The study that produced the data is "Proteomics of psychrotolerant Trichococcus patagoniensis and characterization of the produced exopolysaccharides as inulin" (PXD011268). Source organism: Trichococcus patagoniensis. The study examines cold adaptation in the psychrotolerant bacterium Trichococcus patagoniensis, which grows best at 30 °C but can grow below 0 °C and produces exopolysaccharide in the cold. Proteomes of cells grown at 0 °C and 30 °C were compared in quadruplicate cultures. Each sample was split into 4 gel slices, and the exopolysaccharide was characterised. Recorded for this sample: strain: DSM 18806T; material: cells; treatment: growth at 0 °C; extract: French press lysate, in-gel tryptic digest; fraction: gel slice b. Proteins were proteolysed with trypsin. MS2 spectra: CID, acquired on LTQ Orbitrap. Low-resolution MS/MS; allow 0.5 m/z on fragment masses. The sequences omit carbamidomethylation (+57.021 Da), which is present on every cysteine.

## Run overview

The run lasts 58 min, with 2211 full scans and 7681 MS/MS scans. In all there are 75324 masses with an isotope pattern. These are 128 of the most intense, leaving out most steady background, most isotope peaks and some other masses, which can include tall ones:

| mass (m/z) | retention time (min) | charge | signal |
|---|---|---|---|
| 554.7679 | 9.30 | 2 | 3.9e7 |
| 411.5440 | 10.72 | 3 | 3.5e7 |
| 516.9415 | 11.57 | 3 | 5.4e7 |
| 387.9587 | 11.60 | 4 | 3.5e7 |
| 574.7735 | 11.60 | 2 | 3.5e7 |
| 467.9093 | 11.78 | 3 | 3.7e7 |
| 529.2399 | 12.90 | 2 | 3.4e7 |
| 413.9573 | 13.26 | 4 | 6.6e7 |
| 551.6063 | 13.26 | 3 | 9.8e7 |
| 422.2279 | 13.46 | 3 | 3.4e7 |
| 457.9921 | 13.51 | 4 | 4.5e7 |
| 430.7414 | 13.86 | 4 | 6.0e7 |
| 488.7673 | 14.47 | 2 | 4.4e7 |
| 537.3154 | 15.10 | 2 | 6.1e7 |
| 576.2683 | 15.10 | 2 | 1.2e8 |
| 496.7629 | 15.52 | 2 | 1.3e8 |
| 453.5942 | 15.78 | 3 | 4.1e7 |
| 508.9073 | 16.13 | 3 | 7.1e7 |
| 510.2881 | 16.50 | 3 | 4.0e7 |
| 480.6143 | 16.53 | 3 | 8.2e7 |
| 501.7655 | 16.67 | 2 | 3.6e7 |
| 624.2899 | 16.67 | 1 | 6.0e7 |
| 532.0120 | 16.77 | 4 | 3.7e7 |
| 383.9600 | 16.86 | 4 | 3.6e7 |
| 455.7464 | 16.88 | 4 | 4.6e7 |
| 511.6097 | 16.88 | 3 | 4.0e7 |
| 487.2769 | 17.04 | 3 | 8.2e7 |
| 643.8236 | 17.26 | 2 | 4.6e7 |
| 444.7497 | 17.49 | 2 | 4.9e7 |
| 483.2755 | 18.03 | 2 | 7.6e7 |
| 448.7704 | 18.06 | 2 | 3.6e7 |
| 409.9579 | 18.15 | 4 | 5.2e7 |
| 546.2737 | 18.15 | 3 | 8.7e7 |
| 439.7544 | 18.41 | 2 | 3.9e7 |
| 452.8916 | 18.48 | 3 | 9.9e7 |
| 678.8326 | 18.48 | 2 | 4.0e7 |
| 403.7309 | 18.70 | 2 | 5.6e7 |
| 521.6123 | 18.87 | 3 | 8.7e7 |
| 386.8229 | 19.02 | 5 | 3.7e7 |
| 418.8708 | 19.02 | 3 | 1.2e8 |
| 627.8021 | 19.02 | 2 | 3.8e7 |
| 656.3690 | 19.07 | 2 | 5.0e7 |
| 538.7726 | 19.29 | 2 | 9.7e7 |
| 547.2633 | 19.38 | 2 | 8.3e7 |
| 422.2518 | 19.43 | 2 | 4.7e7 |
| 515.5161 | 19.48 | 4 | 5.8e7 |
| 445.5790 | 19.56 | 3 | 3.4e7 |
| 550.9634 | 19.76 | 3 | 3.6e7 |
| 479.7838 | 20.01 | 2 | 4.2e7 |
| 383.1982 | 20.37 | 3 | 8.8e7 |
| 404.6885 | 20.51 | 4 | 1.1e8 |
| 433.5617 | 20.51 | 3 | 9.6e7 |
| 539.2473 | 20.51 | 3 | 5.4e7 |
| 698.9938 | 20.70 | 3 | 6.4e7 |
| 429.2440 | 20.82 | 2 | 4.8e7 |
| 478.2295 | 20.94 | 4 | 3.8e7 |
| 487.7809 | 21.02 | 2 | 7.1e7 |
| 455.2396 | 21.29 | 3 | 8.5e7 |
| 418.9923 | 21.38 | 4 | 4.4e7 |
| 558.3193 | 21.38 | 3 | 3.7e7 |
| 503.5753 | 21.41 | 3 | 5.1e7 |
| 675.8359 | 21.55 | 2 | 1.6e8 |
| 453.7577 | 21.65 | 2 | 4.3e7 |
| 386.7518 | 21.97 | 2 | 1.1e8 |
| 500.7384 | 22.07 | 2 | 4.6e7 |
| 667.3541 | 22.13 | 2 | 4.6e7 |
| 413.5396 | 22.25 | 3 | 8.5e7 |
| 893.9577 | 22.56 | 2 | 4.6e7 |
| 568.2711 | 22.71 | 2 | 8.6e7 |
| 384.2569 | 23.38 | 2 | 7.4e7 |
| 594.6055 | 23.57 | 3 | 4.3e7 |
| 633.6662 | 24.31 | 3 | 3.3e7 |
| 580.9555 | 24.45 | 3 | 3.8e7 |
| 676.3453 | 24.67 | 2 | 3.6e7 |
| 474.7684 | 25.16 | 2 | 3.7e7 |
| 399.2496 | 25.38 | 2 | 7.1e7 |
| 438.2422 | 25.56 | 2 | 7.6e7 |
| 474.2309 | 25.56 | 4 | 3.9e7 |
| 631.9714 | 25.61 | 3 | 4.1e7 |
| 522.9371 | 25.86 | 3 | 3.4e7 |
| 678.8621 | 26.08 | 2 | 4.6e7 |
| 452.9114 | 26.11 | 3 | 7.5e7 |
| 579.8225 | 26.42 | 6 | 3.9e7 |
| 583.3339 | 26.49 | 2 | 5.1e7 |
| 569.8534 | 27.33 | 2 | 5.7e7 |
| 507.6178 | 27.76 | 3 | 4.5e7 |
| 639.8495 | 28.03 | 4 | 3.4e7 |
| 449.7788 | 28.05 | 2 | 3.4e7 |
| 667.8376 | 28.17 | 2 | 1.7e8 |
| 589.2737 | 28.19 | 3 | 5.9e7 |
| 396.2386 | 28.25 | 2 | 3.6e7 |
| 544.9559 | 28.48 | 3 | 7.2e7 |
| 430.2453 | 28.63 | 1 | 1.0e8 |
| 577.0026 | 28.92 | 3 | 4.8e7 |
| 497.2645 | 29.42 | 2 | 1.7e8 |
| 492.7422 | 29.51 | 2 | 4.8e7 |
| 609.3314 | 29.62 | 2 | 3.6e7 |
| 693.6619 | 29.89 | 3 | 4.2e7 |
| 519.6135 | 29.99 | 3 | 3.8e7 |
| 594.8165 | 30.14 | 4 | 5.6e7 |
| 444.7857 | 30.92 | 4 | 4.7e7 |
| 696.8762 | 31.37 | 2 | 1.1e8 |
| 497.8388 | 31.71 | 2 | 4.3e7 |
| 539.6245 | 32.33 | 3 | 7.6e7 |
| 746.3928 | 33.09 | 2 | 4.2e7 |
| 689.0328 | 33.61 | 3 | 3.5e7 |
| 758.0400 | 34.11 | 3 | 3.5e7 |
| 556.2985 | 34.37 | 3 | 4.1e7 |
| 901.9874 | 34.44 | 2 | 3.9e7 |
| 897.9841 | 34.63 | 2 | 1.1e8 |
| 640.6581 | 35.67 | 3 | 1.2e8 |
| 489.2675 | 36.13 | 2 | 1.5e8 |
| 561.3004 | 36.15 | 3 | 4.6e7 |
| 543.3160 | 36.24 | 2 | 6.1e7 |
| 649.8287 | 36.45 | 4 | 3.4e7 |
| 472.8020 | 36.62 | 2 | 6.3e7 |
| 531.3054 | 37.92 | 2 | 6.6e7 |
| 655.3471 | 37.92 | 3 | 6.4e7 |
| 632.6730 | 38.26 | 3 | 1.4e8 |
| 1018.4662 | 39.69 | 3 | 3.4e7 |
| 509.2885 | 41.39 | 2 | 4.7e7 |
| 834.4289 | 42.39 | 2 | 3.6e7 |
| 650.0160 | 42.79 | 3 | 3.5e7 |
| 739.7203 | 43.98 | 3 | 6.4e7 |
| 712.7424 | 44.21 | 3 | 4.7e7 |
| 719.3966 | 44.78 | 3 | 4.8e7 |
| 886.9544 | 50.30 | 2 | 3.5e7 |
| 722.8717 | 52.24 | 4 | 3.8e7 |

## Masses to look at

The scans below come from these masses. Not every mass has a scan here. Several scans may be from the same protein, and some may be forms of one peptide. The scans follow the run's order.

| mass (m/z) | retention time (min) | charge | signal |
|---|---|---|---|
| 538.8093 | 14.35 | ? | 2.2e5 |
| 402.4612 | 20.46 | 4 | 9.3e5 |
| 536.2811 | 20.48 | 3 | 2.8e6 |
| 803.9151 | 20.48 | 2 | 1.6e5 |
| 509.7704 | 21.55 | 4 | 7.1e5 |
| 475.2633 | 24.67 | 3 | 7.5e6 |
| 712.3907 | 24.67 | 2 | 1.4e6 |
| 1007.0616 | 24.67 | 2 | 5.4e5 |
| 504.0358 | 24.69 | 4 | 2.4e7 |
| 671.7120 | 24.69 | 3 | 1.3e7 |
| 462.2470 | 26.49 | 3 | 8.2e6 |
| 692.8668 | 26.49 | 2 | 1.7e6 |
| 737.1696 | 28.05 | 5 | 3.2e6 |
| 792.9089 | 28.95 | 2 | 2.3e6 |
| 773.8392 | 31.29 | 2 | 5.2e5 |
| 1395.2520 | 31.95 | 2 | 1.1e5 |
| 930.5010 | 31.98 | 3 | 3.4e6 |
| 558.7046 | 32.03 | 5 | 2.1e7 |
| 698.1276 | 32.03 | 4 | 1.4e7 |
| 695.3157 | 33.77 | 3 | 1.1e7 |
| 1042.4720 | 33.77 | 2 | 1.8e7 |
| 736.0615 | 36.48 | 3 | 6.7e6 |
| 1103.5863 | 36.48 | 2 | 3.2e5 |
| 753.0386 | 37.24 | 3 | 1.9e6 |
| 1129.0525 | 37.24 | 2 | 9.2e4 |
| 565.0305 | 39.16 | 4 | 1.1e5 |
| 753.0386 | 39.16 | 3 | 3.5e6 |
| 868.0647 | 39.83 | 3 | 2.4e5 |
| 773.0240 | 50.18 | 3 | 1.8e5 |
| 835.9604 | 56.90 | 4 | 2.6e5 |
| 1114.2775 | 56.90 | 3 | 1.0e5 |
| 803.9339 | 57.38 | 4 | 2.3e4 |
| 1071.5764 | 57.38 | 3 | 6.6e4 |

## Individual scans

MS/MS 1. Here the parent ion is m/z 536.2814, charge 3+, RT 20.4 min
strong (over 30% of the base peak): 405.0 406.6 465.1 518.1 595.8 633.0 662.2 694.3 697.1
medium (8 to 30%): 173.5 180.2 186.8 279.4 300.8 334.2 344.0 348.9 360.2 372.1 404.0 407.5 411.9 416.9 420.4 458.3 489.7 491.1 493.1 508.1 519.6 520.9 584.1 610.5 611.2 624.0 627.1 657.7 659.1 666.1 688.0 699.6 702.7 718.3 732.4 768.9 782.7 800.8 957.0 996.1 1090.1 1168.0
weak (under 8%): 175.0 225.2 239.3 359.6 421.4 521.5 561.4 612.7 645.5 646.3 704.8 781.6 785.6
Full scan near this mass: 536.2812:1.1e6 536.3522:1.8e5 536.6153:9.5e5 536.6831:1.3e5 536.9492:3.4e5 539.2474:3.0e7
Fragment ions: 175.0 = y1, 465.1 = y11 3+, 611.2 = y4, 624.0 = y10-H2O 2+, 633.0 = y10 2+, 688.0 = y11-H2O 2+, 697.1 = y11 2+, 781.6 = y6
Peptide matches:
1. TLKPEKEGLFCER (0.90)

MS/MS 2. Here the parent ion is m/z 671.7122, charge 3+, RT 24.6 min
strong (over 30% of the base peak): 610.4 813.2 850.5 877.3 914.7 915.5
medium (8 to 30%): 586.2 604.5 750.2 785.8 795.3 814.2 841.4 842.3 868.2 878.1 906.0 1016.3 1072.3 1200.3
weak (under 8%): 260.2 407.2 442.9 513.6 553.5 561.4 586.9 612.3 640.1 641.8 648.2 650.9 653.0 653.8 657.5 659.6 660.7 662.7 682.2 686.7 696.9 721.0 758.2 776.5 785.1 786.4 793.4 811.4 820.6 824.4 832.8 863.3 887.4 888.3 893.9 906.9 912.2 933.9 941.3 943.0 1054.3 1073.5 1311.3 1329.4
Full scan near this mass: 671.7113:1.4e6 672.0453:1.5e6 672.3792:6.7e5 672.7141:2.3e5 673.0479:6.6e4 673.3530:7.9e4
Fragment ions: 260.2 = y2, 407.2 = y7 2+, 442.9 = b4, 586.2 = y10 2+, 604.5 = y16-H2O 3+ or y16-NH3 3+, 610.4 = y16 3+, 650.9 = y11 2+, 750.2 = y13 2+, 785.8 = y14 2+, 795.3 = y7-H2O, 813.2 = y7, 814.2 = y7 13C, 841.4 = y15-H2O 2+, 850.5 = y15 2+, 868.2 = b16-H2O 2+, 877.3 = b16 2+, 906.0 = y16-H2O 2+, 914.7 = y16 2+, 933.9 = b17 2+, 941.3 = y8, 1054.3 = b10-H2O, 1072.3 = b10, 1200.3 = b11
Peptide matches:
1. AIEEAKAETEKPTLIEIK (0.99)

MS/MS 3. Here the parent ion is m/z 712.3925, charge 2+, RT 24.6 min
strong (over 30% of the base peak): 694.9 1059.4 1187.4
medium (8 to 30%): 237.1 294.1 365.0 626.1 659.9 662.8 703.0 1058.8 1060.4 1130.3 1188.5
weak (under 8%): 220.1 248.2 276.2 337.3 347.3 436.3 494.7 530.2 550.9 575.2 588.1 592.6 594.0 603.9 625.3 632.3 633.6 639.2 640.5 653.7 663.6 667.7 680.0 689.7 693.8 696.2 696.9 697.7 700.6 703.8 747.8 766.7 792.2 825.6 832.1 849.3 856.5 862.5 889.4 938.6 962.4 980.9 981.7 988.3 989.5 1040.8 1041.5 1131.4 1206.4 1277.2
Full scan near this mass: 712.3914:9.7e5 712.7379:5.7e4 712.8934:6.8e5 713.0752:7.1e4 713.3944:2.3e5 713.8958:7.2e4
Fragment ions: 237.1 = b2, 294.1 = b3, 365.0 = y3 or b4, 632.3 = b7, 662.8 = y14 2+, 792.2 = y8, 849.3 = y9, 988.3 = b11, 1059.4 = y11, 1060.4 = y11 13C, 1130.3 = y12, 1131.4 = y12 13C, 1187.4 = y13, 1206.4 = b13, 1277.2 = b14
Peptide matches:
1. VHGAPLGAEGVAFAK (0.99)

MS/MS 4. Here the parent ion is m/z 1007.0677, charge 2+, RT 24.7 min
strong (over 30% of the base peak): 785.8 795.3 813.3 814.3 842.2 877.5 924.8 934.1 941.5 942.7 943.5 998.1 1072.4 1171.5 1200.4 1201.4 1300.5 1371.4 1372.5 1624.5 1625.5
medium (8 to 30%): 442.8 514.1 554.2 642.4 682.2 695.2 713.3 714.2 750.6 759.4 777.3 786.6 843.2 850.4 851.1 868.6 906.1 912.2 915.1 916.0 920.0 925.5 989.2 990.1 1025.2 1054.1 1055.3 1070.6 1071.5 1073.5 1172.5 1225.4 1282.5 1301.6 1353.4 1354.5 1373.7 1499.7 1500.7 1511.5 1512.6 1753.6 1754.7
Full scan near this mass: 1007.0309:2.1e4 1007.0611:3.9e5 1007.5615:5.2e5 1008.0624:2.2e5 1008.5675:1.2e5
Same neutral mass as scan 2, in a different charge state and at about the same time. Recurring here: that scan's b16 2+, b17 2+, y7, y8, y13 2+, y14 2+, y15 2+ and y16 2+.
Fragment ions: 442.8 = b4, 514.1 = b5, 695.2 = b7-H2O, 713.3 = b7, 714.2 = b7 13C, 750.6 = y13 2+, 785.8 = y14 2+, 813.3 = y7, 814.3 = y7 13C, 842.2 = b8, 843.2 = b8 13C, 850.4 = y15 2+, 877.5 = b16 2+, 915.1 = y16 2+, 934.1 = b17 2+, 941.5 = y8, 998.1 = prec-H2O 2+, 1070.6 = y9, 1071.5 = y9 13C, 1072.4 = b10, 1073.5 = b10 13C, 1171.5 = y10, 1172.5 = y10 13C, 1200.4 = b11, 1201.4 = b11 13C, 1282.5 = y11-H2O, 1300.5 = y11, 1301.6 = y11 13C, 1371.4 = y12, 1372.5 = y12 13C, 1499.7 = y13, 1500.7 = y13 13C, 1511.5 = b14, 1512.6 = b14 13C, 1624.5 = b15, 1625.5 = b15 13C, 1753.6 = b16, 1754.7 = b16 13C
Peptide matches:
1. AIEEAKAETEKPTLIEIK (0.99)

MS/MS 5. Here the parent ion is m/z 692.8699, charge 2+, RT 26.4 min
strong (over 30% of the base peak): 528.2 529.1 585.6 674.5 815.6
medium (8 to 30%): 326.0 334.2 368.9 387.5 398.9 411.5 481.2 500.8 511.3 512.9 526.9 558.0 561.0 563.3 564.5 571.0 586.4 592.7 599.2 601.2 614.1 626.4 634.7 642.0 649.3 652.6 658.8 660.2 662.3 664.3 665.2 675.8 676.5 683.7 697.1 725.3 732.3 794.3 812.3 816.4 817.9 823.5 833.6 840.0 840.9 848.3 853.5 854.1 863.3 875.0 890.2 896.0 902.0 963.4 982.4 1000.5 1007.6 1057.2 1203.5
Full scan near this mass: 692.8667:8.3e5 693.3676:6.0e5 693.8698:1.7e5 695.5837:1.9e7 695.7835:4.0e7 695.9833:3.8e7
Fragment ions: 398.9 = y8 2+, 500.8 = y10 2+, 585.6 = y12 2+, 725.3 = y7, 853.5 = y9, 982.4 = b11-H2O or y10-H2O, 1000.5 = y10 or b11
Peptide matches:
1. TIIGFGAPDAGTHK (0.99)

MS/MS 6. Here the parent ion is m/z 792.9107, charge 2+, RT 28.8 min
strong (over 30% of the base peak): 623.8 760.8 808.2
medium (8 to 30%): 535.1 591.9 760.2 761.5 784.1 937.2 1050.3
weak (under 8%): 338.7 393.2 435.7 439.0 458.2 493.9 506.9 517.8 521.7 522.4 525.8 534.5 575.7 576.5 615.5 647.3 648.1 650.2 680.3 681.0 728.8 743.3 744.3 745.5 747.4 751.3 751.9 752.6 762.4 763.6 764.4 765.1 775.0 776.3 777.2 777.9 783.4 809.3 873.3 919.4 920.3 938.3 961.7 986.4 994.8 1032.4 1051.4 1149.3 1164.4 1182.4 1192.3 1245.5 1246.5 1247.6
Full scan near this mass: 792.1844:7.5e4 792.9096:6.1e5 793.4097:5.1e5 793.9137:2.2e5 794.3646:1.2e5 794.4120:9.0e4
Fragment ions: 525.8 = y9 2+, 535.1 = b5, 623.8 = y11 2+, 648.1 = b6, 650.2 = y5, 680.3 = y12 2+, 751.3 = y6, 760.2 = b7-NH3, 784.1 = prec-H2O 2+, 808.2 = y7, 809.3 = y7 13C, 937.2 = y8, 938.3 = y8 13C, 1050.3 = y9, 1051.4 = y9 13C, 1192.3 = b11, 1246.5 = y11, 1247.6 = y11 13C
Peptide matches:
1. (-17.03)-QNLPVLEGTKEM(+15.99)AR (0.99)

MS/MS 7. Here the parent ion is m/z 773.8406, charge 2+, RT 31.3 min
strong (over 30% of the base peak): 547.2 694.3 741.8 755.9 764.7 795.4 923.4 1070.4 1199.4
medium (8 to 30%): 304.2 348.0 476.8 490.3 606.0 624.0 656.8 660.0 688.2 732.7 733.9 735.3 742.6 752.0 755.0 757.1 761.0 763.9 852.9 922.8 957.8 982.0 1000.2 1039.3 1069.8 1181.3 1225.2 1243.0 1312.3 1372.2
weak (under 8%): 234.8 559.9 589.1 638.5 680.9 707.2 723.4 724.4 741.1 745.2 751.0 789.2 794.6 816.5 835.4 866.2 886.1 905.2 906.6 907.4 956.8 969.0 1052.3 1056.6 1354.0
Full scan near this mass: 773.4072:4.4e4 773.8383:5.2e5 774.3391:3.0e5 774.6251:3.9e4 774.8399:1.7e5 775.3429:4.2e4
Fragment ions: 234.8 = b2, 304.2 = y2, 348.0 = b3, 476.8 = b4, 490.3 = y3, 547.2 = y4, 606.0 = b5-H2O, 624.0 = b5, 656.8 = y11 2+, 680.9 = b6, 694.3 = y5, 733.9 = b7-H2O, 752.0 = b7, 764.7 = prec-H2O 2+, 795.4 = y6, 852.9 = b8, 866.2 = y7, 905.2 = y8-H2O, 923.4 = y8, 1000.2 = b9, 1039.3 = b10-H2O, 1052.3 = y9-H2O, 1070.4 = y9, 1181.3 = y10-H2O, 1199.4 = y10, 1225.2 = b11-H2O, 1312.3 = y11, 1372.2 = b12
Peptide matches:
1. M(+15.99)SIEM(+15.99)GATFGWER (0.99)

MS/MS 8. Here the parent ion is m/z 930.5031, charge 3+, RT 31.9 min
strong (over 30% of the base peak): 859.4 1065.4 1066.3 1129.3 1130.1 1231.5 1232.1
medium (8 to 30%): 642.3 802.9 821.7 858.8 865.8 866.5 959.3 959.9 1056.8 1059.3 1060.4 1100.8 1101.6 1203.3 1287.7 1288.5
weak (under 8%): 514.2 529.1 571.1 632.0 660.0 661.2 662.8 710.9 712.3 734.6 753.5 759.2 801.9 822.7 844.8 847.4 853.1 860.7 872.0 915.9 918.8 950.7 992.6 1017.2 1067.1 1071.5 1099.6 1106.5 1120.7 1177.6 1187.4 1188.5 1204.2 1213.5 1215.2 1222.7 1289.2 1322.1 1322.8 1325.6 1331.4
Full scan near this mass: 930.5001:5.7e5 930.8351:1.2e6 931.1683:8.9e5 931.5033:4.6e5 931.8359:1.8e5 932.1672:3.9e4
Compared with scan 3, the neutral mass is about 1365.72 Da heavier. Recurring here: that scan's y11, y13 and y14 2+.
Fragment ions: 514.2 = b5-H2O, 642.3 = b7-H2O, 660.0 = b7, 662.8 = y14 2+, 712.3 = y15 2+, 801.9 = b16 2+, 844.8 = y17 2+, 859.4 = y27 3+, 865.8 = b18 2+, 959.9 = y20 2+, 1056.8 = y22-H2O 2+ or y22-NH3 2+, 1059.3 = y11, 1060.4 = y11 13C, 1065.4 = y22 2+, 1099.6 = b23 2+, 1100.8 = y23 2+, 1129.3 = y24 2+, 1177.6 = b25 2+, 1187.4 = y13, 1188.5 = y13 13C, 1203.3 = y25 2+, 1232.1 = y26 2+, 1288.5 = y27 2+, 1322.1 = b28 2+
Peptide matches:
1. TIIGFGAPDAGTHKVHGAPLGAEGVAFAK (0.99)

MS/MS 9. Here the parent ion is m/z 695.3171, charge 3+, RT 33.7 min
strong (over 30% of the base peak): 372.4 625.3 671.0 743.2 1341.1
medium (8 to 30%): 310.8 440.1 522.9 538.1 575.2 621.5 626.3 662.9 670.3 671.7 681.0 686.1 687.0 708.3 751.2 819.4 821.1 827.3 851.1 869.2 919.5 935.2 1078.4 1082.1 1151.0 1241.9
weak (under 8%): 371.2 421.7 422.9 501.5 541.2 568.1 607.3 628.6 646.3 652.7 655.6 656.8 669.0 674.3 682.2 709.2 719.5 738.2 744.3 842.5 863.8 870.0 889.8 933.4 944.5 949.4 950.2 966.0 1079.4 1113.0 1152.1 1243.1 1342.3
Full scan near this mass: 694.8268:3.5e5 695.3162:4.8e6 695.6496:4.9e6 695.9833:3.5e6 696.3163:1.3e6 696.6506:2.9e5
Fragment ions: 372.4 = y7 2+, 421.7 = y8 2+, 501.5 = y9 2+, 522.9 = b5, 575.2 = y5, 621.5 = b11 2+, 646.3 = y6, 671.0 = b12 2+, 743.2 = y7, 744.3 = y7 13C, 869.2 = b16 2+, 889.8 = y16 2+, 935.2 = b9
Peptide matches:
1. AAYGCPDEAFCVPAEVTAR (0.90)

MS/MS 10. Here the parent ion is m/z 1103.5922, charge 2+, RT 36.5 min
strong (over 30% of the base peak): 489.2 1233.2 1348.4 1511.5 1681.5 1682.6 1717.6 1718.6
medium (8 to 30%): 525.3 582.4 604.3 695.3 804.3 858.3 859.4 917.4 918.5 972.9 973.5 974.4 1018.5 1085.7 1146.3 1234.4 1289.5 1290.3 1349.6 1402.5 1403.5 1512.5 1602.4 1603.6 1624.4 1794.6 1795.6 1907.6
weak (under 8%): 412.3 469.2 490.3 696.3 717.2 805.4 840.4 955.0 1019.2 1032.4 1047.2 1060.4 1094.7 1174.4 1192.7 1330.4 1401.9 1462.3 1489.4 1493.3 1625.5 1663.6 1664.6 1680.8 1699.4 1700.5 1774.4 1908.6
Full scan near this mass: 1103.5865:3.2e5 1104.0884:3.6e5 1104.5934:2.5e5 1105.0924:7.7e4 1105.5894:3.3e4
Fragment ions: 412.3 = b4, 489.2 = y5, 490.3 = y5 13C, 525.3 = b5, 582.4 = b6, 604.3 = y6, 695.3 = b7, 696.3 = b7 13C, 717.2 = y7, 804.3 = y8, 805.4 = y8 13C, 840.4 = b8-H2O, 858.3 = b8, 859.4 = b8 13C, 917.4 = y9, 918.5 = y9 13C, 973.5 = b9, 974.4 = b9 13C, 1018.5 = y19 2+, 1060.4 = b10, 1146.3 = y11, 1174.4 = b11, 1233.2 = y12, 1234.4 = y12 13C, 1289.5 = b12, 1290.3 = b12 13C, 1330.4 = y13-H2O, 1348.4 = y13, 1349.6 = y13 13C, 1402.5 = b13, 1403.5 = b13 13C, 1489.4 = b14, 1511.5 = y14, 1512.5 = y14 13C, 1602.4 = b15, 1603.6 = b15 13C, 1624.4 = y15, 1625.5 = y15 13C, 1663.6 = y16-H2O, 1664.6 = y16-NH3, 1681.5 = y16, 1682.6 = y16 13C, 1717.6 = b16, 1718.6 = b16 13C, 1794.6 = y17, 1795.6 = y17 13C, 1907.6 = y18, 1908.6 = y18 13C
Peptide matches:
1. LGKLIGLYDSNDISLDGPTSK (0.99)

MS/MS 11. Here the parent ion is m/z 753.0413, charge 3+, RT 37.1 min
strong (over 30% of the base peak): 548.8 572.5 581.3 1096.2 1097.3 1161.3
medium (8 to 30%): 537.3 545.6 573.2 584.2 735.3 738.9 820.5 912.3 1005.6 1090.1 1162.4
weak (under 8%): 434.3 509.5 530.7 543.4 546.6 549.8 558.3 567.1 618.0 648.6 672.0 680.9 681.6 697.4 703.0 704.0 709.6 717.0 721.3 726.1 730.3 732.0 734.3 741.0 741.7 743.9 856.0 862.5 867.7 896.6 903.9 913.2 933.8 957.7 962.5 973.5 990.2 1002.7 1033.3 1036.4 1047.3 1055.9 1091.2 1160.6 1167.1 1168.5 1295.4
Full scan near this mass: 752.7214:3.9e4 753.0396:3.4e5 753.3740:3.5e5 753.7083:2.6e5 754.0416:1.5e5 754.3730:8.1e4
Fragment ions: 545.6 = b12 2+, 548.8 = y9 2+, 572.5 = b13-H2O 2+ or b13-NH3 2+, 581.3 = b13 2+, 584.2 = y10 2+, 618.0 = y5, 734.3 = b8, 738.9 = b16 2+, 820.5 = b17 2+, 912.3 = b19 2+, 1005.6 = b20 2+, 1036.4 = y20 2+, 1055.9 = b21 2+, 1090.1 = b12, 1091.2 = b12 13C, 1096.2 = y9, 1097.3 = y9 13C, 1161.3 = b13, 1162.4 = b13 13C, 1295.4 = y12
Peptide matches:
1. ANSGHPGLPMGAAPM(+15.99)AYALWTK (0.99)

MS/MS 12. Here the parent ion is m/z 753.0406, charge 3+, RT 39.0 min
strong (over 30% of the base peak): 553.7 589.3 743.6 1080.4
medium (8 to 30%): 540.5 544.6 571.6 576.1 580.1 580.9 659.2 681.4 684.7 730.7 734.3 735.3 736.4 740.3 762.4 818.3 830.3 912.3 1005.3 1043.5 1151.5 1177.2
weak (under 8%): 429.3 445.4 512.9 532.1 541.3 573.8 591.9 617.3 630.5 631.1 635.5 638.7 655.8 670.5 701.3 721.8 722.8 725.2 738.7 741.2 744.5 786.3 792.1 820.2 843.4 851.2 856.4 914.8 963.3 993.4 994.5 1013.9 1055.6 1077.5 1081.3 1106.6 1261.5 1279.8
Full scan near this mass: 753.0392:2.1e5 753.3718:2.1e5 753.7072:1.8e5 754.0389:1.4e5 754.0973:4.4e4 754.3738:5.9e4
Same precursor as scan 11, but 2 min later. A modification may sit on another residue here, which would move the fragments between the two sites. Shared peaks include scan 11's b8, b16 2+, b19 2+ and b20 2+.
Fragment ions: 544.6 = b12-H2O 2+, 553.7 = b12 2+, 580.1 = b13-H2O 2+, 589.3 = b13 2+, 734.3 = b8, 738.7 = b16 2+, 762.4 = y14 2+, 912.3 = b19 2+, 1005.3 = b20 2+, 1080.4 = y9, 1081.3 = y9 13C, 1106.6 = b12, 1151.5 = y10
Peptide matches:
1. ANSGHPGLPM(+15.99)GAAPMAYALWTK (0.90)

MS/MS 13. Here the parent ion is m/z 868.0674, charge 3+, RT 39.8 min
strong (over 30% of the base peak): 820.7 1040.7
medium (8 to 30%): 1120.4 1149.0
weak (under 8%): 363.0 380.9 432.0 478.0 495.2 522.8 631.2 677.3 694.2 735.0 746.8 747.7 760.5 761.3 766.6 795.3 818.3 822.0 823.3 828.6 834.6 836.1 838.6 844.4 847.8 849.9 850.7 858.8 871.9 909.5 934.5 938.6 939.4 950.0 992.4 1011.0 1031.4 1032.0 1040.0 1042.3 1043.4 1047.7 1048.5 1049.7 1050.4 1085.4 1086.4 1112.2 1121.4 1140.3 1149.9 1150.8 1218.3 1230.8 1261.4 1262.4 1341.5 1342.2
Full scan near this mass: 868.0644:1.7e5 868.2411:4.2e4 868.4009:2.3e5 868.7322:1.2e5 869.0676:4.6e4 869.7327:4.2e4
Fragment ions: 631.2 = y11 2+, 820.7 = y21 3+, 834.6 = y14 2+, 844.4 = y22 3+, 934.5 = y16 2+, 1040.7 = y18 2+, 1120.4 = y19 2+, 1149.0 = y20 2+, 1230.8 = y21 2+
Peptide matches:
1. AAYGCPDEAFCVPAEVTARFNEK (0.90)

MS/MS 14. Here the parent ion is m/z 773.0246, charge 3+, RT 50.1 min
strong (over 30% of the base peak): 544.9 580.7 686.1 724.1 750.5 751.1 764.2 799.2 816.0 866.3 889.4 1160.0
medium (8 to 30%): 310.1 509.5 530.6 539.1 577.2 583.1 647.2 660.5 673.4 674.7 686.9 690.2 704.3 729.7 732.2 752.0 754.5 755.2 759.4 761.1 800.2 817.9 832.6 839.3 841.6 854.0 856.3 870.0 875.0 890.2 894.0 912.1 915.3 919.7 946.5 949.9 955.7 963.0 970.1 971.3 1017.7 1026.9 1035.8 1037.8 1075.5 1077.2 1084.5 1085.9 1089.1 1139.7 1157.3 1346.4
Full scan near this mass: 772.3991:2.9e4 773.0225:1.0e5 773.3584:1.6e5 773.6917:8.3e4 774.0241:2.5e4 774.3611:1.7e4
Fragment ions: 310.1 = y2, 539.1 = y4, 544.9 = b10 2+, 580.7 = b11 2+, 686.1 = y5, 690.2 = b6, 724.1 = b13 2+, 750.5 = y13 2+, 799.2 = y6, 800.2 = y6 13C, 816.0 = b15 2+, 889.4 = b16 2+ or b8, 971.3 = y8 or y17 2+, 1035.8 = y18 2+, 1085.9 = b19 2+ or y19 2+, 1089.1 = b10, 1157.3 = y9, 1160.0 = b11, 1346.4 = b12
Peptide matches:
1. M(+15.99)VEEGQQAEAAWTALFNDYK (0.99)

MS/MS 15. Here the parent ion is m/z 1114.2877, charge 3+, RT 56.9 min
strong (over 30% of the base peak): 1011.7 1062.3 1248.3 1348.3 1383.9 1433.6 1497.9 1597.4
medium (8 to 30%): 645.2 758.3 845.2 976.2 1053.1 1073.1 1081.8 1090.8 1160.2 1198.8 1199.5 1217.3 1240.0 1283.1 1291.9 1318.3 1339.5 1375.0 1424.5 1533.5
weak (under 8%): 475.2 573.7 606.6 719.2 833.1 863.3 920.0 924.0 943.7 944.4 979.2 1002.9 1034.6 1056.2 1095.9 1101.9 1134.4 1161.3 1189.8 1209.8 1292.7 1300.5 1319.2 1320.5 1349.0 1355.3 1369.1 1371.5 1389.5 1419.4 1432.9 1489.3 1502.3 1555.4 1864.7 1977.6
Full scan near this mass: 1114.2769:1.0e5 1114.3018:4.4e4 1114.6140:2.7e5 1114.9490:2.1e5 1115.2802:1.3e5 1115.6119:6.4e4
Fragment ions: 475.2 = y4, 645.2 = y6, 719.2 = b7, 758.3 = y7, 845.2 = y8, 863.3 = b17 2+, 920.0 = b18 2+, 976.2 = b19 2+, 1002.9 = b20-H2O 2+, 1011.7 = b20 2+, 1062.3 = b21 2+, 1073.1 = y10, 1081.8 = b22-H2O 2+, 1090.8 = b22 2+, 1134.4 = b23 2+, 1160.2 = y11, 1161.3 = y11 13C, 1198.8 = b24 2+ or y24 2+, 1217.3 = y12, 1240.0 = b25-NH3 2+ or b25-H2O 2+, 1248.3 = b25 2+, 1283.1 = b26-H2O 2+, 1291.9 = b26 2+, 1300.5 = y13-H2O, 1318.3 = y13, 1319.2 = y13 13C, 1339.5 = b27-H2O 2+, 1348.3 = b27 2+, 1355.3 = y27 2+, 1371.5 = y14-H2O, 1375.0 = b28-H2O 2+, 1383.9 = b28 2+, 1389.5 = y14, 1424.5 = b29-H2O 2+, 1433.6 = b29 2+, 1489.3 = b30-H2O 2+, 1497.9 = b30 2+, 1533.5 = b31 2+ or y30-H2O 2+, 1555.4 = b15, 1597.4 = b32 2+
Peptide matches:
1. KGAYVLSPQQGETPVGILIATGSEVSLAVEAQK (0.90)

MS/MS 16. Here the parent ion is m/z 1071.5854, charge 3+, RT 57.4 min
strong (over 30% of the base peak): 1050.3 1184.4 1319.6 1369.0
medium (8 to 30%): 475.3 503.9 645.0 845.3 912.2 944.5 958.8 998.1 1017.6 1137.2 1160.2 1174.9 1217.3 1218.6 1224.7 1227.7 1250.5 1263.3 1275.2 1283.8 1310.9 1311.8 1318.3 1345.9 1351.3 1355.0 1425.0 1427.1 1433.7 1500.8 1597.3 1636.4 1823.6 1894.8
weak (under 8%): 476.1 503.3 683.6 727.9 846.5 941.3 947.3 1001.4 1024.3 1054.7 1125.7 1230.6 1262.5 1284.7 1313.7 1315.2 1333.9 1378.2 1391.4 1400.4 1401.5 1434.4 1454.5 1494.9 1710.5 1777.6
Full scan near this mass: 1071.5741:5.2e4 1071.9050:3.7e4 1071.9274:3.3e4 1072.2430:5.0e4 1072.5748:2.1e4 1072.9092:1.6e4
Compared with scan 15, the neutral mass is about 128.11 Da lighter. The peaks in common include scan 15's y6, y8, y11, y12, y13 and y27 2+. Shifted by that mass, divided by the ion's charge: that scan's b19 2+ to 912.2 (b18 2+ here), b25 2+ to 1184.4 (b24 2+ here), b26 2+ to 1227.7 (b25 2+ here).
Fragment ions: 503.9 = b5, 645.0 = y6, 845.3 = y8, 912.2 = b18 2+, 1001.4 = b10, 1160.2 = y11, 1184.4 = b24 2+, 1217.3 = y12, 1227.7 = b25 2+, 1263.3 = y25 2+, 1310.9 = b27-H2O 2+, 1318.3 = y13, 1345.9 = y27-H2O 2+, 1355.0 = y27 2+, 1425.0 = b29-H2O 2+, 1710.5 = b17, 1823.6 = b18, 1894.8 = b19
Peptide matches:
1. GAYVLSPQQGETPVGILIATGSEVSLAVEAQK (0.90)

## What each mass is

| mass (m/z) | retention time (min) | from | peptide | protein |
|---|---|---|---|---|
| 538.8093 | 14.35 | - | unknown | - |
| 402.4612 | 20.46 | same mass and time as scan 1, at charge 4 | TLKPEKEGLFCER | rpoC |
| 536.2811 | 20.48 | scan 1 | TLKPEKEGLFCER | rpoC |
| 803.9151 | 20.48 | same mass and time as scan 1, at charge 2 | TLKPEKEGLFCER | rpoC |
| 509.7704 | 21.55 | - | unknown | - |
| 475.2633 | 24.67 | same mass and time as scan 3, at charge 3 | VHGAPLGAEGVAFAK | Transketolase (A0A2T5ID67) |
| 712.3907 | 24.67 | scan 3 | VHGAPLGAEGVAFAK | Transketolase (A0A2T5ID67) |
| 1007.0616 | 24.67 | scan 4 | AIEEAKAETEKPTLIEIK | Transketolase (A0A2T5ID67) |
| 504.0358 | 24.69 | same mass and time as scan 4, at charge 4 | AIEEAKAETEKPTLIEIK | Transketolase (A0A2T5ID67) |
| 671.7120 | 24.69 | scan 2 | AIEEAKAETEKPTLIEIK | Transketolase (A0A2T5ID67) |
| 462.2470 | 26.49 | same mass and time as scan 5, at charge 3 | TIIGFGAPDAGTHK | Transketolase (A0A2T5ID67) |
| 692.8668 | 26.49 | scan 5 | TIIGFGAPDAGTHK | Transketolase (A0A2T5ID67) |
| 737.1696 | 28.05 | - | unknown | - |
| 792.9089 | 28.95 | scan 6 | (-17.03)-QNLPVLEGTKEM(+15.99)AR | Transketolase (A0A2T5ID67) |
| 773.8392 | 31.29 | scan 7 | M(+15.99)SIEM(+15.99)GATFGWER | Transketolase (A0A2T5ID67) |
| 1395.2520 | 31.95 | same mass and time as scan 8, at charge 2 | TIIGFGAPDAGTHKVHGAPLGAEGVAFAK | Transketolase (A0A2T5ID67) |
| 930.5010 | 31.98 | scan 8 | TIIGFGAPDAGTHKVHGAPLGAEGVAFAK | Transketolase (A0A2T5ID67) |
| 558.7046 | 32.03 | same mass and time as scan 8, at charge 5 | TIIGFGAPDAGTHKVHGAPLGAEGVAFAK | Transketolase (A0A2T5ID67) |
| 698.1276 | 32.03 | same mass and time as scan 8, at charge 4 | TIIGFGAPDAGTHKVHGAPLGAEGVAFAK | Transketolase (A0A2T5ID67) |
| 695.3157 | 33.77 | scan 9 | AAYGCPDEAFCVPAEVTAR | Transketolase (A0A2T5ID67) |
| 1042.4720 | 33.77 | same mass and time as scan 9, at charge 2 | AAYGCPDEAFCVPAEVTAR | Transketolase (A0A2T5ID67) |
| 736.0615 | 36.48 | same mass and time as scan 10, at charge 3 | LGKLIGLYDSNDISLDGPTSK | Transketolase (A0A2T5ID67) |
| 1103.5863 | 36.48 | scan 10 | LGKLIGLYDSNDISLDGPTSK | Transketolase (A0A2T5ID67) |
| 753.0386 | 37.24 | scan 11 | ANSGHPGLPMGAAPM(+15.99)AYALWTK | Transketolase (A0A2T5ID67) |
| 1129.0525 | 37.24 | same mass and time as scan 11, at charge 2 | ANSGHPGLPMGAAPM(+15.99)AYALWTK | Transketolase (A0A2T5ID67) |
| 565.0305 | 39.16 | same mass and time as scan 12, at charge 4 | ANSGHPGLPM(+15.99)GAAPMAYALWTK | Transketolase (A0A2T5ID67) |
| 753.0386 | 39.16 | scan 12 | ANSGHPGLPM(+15.99)GAAPMAYALWTK | Transketolase (A0A2T5ID67) |
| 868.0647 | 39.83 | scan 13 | AAYGCPDEAFCVPAEVTARFNEK | Transketolase (A0A2T5ID67) |
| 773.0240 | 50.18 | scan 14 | M(+15.99)VEEGQQAEAAWTALFNDYK | Transketolase (A0A2T5ID67) |
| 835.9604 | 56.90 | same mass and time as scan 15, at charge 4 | KGAYVLSPQQGETPVGILIATGSEVSLAVEAQK | Transketolase (A0A2T5ID67) |
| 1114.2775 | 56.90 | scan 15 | KGAYVLSPQQGETPVGILIATGSEVSLAVEAQK | Transketolase (A0A2T5ID67) |
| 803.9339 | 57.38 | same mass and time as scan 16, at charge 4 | GAYVLSPQQGETPVGILIATGSEVSLAVEAQK | Transketolase (A0A2T5ID67) |
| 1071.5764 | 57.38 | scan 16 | GAYVLSPQQGETPVGILIATGSEVSLAVEAQK | Transketolase (A0A2T5ID67) |

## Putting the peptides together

- Scans 2, 3, 4, 5, 6, 7, 8, 9, 10, 11, 12, 13, 14, 15 and 16: 13 peptides of Transketolase (C8U37_12017, A0A2T5ID67). These scans cover residues 24-45, 177-197, 229-318, 521-534, 539-571 and 611-623 of its 667 residues.